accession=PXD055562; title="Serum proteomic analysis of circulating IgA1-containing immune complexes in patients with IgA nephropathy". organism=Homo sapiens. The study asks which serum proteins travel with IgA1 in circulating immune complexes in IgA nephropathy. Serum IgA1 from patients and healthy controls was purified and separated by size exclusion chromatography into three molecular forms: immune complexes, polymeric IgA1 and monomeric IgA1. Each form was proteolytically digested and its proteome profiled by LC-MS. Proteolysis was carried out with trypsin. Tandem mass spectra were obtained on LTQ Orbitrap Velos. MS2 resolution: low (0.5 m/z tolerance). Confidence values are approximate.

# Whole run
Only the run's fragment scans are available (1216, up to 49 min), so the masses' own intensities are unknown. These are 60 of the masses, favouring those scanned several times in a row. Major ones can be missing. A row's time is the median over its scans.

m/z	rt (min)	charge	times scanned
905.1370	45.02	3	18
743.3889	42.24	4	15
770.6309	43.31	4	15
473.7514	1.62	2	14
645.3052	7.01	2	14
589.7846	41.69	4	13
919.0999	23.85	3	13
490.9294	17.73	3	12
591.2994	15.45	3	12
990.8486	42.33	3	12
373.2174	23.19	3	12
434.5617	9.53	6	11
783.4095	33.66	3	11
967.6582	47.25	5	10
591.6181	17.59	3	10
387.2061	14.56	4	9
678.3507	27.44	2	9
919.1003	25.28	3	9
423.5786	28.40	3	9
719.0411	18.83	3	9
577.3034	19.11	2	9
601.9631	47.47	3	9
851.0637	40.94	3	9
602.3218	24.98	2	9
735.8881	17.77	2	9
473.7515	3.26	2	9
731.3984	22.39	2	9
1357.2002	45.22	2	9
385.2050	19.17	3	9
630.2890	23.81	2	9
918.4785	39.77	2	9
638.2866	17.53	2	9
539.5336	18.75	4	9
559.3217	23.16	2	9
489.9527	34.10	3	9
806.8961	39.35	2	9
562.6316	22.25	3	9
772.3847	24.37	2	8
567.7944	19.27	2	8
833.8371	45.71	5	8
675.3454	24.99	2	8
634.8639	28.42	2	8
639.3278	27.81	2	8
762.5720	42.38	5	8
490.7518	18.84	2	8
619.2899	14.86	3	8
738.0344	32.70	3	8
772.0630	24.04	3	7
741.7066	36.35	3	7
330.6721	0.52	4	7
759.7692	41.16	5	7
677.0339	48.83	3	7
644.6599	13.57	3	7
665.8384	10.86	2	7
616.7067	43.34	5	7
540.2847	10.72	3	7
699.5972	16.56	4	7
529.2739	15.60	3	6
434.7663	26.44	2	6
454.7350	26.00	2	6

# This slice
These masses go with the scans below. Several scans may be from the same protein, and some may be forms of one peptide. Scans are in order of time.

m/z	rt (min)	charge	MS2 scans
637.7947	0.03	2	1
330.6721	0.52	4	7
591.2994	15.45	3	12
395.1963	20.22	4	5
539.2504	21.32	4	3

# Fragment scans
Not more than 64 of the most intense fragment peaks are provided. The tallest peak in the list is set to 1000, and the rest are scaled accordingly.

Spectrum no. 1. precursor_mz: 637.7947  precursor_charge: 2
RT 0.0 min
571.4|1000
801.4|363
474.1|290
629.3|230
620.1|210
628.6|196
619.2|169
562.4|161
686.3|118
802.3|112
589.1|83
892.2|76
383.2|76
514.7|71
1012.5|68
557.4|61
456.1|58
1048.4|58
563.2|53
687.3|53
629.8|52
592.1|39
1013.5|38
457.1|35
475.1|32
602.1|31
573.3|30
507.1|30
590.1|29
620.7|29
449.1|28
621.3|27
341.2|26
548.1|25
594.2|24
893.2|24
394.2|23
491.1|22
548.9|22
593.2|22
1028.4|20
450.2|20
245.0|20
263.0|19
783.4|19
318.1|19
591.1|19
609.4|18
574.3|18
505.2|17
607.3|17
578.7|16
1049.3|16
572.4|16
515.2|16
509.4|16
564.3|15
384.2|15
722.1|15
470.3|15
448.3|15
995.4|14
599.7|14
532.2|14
Ion assignments: y2 +ED 263.0 | y4 +PN 474.1 | y5 +D 589.1 | y8 +SSE 892.2 | y9 +R 1048.4 | b3 +IIR 383.2 | b5 +SS 557.4 | b6 +E 686.3 | b7 +D 801.4 | b9 +PN 1012.5 | b10 2+ +E 571.4 | y4-H2O 456.1 | b10-H2O 2+ 562.4 | precursor-H2O 2+ 628.6 | b3 13C 384.2 | y4 13C 475.1 | y5 13C 590.1 | b6 13C 687.3 | b7 13C 802.3 | y8 13C 893.2 | b9 13C 1013.5 | y9 13C 1049.3
Leading candidate: IIRSSEDPNED [secure]

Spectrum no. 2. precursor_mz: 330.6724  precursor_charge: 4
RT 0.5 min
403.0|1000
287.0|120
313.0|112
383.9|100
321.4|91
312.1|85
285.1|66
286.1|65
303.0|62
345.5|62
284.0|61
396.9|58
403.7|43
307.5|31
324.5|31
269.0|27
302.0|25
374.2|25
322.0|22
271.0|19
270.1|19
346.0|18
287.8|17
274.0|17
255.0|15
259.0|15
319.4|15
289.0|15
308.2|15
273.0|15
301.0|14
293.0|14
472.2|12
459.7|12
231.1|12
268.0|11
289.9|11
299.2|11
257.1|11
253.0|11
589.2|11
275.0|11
Ion assignments: none
Leading candidate: QQQKFEENLR [uncertain]

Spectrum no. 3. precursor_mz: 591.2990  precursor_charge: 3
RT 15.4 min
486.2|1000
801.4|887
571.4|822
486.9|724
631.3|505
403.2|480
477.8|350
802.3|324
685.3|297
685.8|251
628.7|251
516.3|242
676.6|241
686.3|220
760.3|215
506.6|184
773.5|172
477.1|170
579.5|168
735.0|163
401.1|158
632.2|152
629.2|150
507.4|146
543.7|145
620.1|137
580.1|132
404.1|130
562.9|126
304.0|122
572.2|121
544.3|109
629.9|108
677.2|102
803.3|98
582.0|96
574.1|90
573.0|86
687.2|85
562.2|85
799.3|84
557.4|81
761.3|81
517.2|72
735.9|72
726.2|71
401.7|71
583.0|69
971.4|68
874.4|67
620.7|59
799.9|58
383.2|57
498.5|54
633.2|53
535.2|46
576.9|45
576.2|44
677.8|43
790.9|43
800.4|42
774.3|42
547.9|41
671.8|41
Relative to scan 1, this peptide measures about 497.30 Da heavier. Shared peaks include scan 1's b3, b5, b7 and b10 2+. Shifted by that mass: scan 1's y2 to 760.3 (y6 here), y4 to 971.4 (y8 here).
Ion assignments: y2 +ER 304.0 | y3 +V 403.2 | y4 +I 516.3 | y5 +D 631.3 | y6 +E 760.3 | y7 +N 874.4 | y8 +P 971.4 | y8 2+ 486.2 | y9 2+ +D 543.7 | y13 2+ 773.5 | b3 +IIR 383.2 | b5 +SS 557.4 | b7 +ED 801.4 | b7 2+ 401.1 | b9 2+ +PN 506.6 | b10 2+ +E 571.4 | b11 2+ +D 628.7 | b12 2+ +I 685.3 | b13 2+ +V 735.0 | b14 2+ +E 799.3 | y3 13C 404.1 | y4 13C 517.2 | y5 13C 632.2 | y6 13C 761.3 | b7 13C 802.3
Leading candidate: IIRSSEDPNEDIVER [secure]

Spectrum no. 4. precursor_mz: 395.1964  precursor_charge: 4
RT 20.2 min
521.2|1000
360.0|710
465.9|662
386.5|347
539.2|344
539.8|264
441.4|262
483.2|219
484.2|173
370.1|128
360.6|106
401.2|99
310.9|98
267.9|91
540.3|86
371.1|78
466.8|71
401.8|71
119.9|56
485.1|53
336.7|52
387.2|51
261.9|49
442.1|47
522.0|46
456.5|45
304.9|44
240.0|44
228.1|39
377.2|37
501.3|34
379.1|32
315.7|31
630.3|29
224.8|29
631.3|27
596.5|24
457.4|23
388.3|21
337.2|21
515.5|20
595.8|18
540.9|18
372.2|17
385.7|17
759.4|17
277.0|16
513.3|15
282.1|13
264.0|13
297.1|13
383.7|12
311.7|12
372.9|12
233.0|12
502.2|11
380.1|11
Ion assignments: y5 2+ 336.7 | y6 2+ +E 401.2 | y7 2+ +E 465.9 | y7 3+ 310.9 | y8 2+ +F 539.2 | y10 3+ +MI 441.4 | b4 501.3 | b3-H2O 370.1 | b4-H2O 483.2 | b5-H2O 630.3 | y8 3+ or a3 360.0 | F immonium 119.9 | b4 13C 502.2
Leading candidate: QQMIFEEHGFRR [secure]

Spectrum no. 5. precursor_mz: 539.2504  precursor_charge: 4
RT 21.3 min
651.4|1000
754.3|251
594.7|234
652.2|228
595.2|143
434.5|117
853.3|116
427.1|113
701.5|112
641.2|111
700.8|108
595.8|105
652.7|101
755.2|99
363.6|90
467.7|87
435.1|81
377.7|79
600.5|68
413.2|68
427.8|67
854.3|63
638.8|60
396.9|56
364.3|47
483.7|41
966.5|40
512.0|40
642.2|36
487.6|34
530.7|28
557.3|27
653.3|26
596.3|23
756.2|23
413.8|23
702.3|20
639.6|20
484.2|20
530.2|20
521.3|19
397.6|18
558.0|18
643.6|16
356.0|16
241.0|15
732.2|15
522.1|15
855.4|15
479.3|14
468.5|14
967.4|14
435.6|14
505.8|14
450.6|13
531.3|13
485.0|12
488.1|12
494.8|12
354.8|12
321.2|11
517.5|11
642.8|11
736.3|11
Ion assignments: none
Leading candidate: no reliable match

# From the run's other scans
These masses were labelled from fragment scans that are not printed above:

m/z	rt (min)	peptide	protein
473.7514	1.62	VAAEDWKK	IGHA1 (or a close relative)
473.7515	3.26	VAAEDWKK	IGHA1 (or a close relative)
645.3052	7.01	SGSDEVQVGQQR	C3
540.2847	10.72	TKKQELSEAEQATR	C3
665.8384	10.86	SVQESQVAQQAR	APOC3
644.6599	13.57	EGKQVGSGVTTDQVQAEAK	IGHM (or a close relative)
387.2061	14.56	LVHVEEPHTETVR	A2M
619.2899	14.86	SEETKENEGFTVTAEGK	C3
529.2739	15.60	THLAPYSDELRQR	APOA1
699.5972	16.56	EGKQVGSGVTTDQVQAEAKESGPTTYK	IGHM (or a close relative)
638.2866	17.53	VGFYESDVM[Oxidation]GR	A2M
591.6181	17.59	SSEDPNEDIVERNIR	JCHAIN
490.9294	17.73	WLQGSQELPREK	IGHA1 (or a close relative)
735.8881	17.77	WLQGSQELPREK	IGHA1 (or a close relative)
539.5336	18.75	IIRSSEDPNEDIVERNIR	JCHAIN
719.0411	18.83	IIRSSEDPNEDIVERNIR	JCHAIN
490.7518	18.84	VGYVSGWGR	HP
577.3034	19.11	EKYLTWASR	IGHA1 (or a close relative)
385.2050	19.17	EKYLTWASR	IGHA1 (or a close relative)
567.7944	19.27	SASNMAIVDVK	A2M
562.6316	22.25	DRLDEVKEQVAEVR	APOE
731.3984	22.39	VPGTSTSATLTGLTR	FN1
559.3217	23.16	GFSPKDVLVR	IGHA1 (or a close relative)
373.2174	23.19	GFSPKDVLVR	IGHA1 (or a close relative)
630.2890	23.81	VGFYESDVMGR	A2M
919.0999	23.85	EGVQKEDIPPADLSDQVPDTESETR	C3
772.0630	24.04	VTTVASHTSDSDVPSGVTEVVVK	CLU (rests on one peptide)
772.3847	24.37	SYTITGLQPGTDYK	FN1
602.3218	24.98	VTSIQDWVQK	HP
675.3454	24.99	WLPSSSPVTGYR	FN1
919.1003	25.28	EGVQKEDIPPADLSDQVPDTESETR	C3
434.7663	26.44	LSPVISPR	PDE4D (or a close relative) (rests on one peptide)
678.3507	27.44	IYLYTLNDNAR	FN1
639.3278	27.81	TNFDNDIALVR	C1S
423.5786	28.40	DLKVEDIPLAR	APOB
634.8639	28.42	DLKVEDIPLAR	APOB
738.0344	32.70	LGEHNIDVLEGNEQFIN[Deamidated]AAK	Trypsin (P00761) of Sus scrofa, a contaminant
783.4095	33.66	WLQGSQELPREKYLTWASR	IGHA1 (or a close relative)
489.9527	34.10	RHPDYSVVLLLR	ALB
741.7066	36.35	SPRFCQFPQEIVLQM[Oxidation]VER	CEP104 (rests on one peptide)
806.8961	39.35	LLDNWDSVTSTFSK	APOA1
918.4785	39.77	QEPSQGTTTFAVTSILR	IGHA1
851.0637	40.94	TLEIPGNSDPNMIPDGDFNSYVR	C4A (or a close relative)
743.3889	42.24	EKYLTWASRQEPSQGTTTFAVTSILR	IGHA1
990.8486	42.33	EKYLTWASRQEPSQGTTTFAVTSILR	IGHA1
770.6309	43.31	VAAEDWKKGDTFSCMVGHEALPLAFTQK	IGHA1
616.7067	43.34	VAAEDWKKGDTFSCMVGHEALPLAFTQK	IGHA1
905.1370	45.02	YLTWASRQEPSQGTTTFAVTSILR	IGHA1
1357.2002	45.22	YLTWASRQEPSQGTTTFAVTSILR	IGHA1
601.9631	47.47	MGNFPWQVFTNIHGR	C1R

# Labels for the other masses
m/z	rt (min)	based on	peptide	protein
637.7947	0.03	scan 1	IIRSSEDPNED	JCHAIN
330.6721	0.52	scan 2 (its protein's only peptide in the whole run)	QQQKFEENLR (only a guess)	SYNE1, if the peptide is right (rests on one peptide)
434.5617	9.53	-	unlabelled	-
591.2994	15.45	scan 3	IIRSSEDPNEDIVER	JCHAIN
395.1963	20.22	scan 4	QQMIFEEHGFRR	FN1
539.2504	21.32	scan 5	unlabelled	-
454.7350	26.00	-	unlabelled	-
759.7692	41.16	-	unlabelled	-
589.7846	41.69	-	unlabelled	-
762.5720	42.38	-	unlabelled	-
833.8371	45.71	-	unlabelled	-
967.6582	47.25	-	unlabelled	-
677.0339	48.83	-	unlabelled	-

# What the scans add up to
- Scans 1 and 3: 2 peptides of Immunoglobulin J chain (JCHAIN, P01591). These scans cover residues 44-58 of its 159 residues.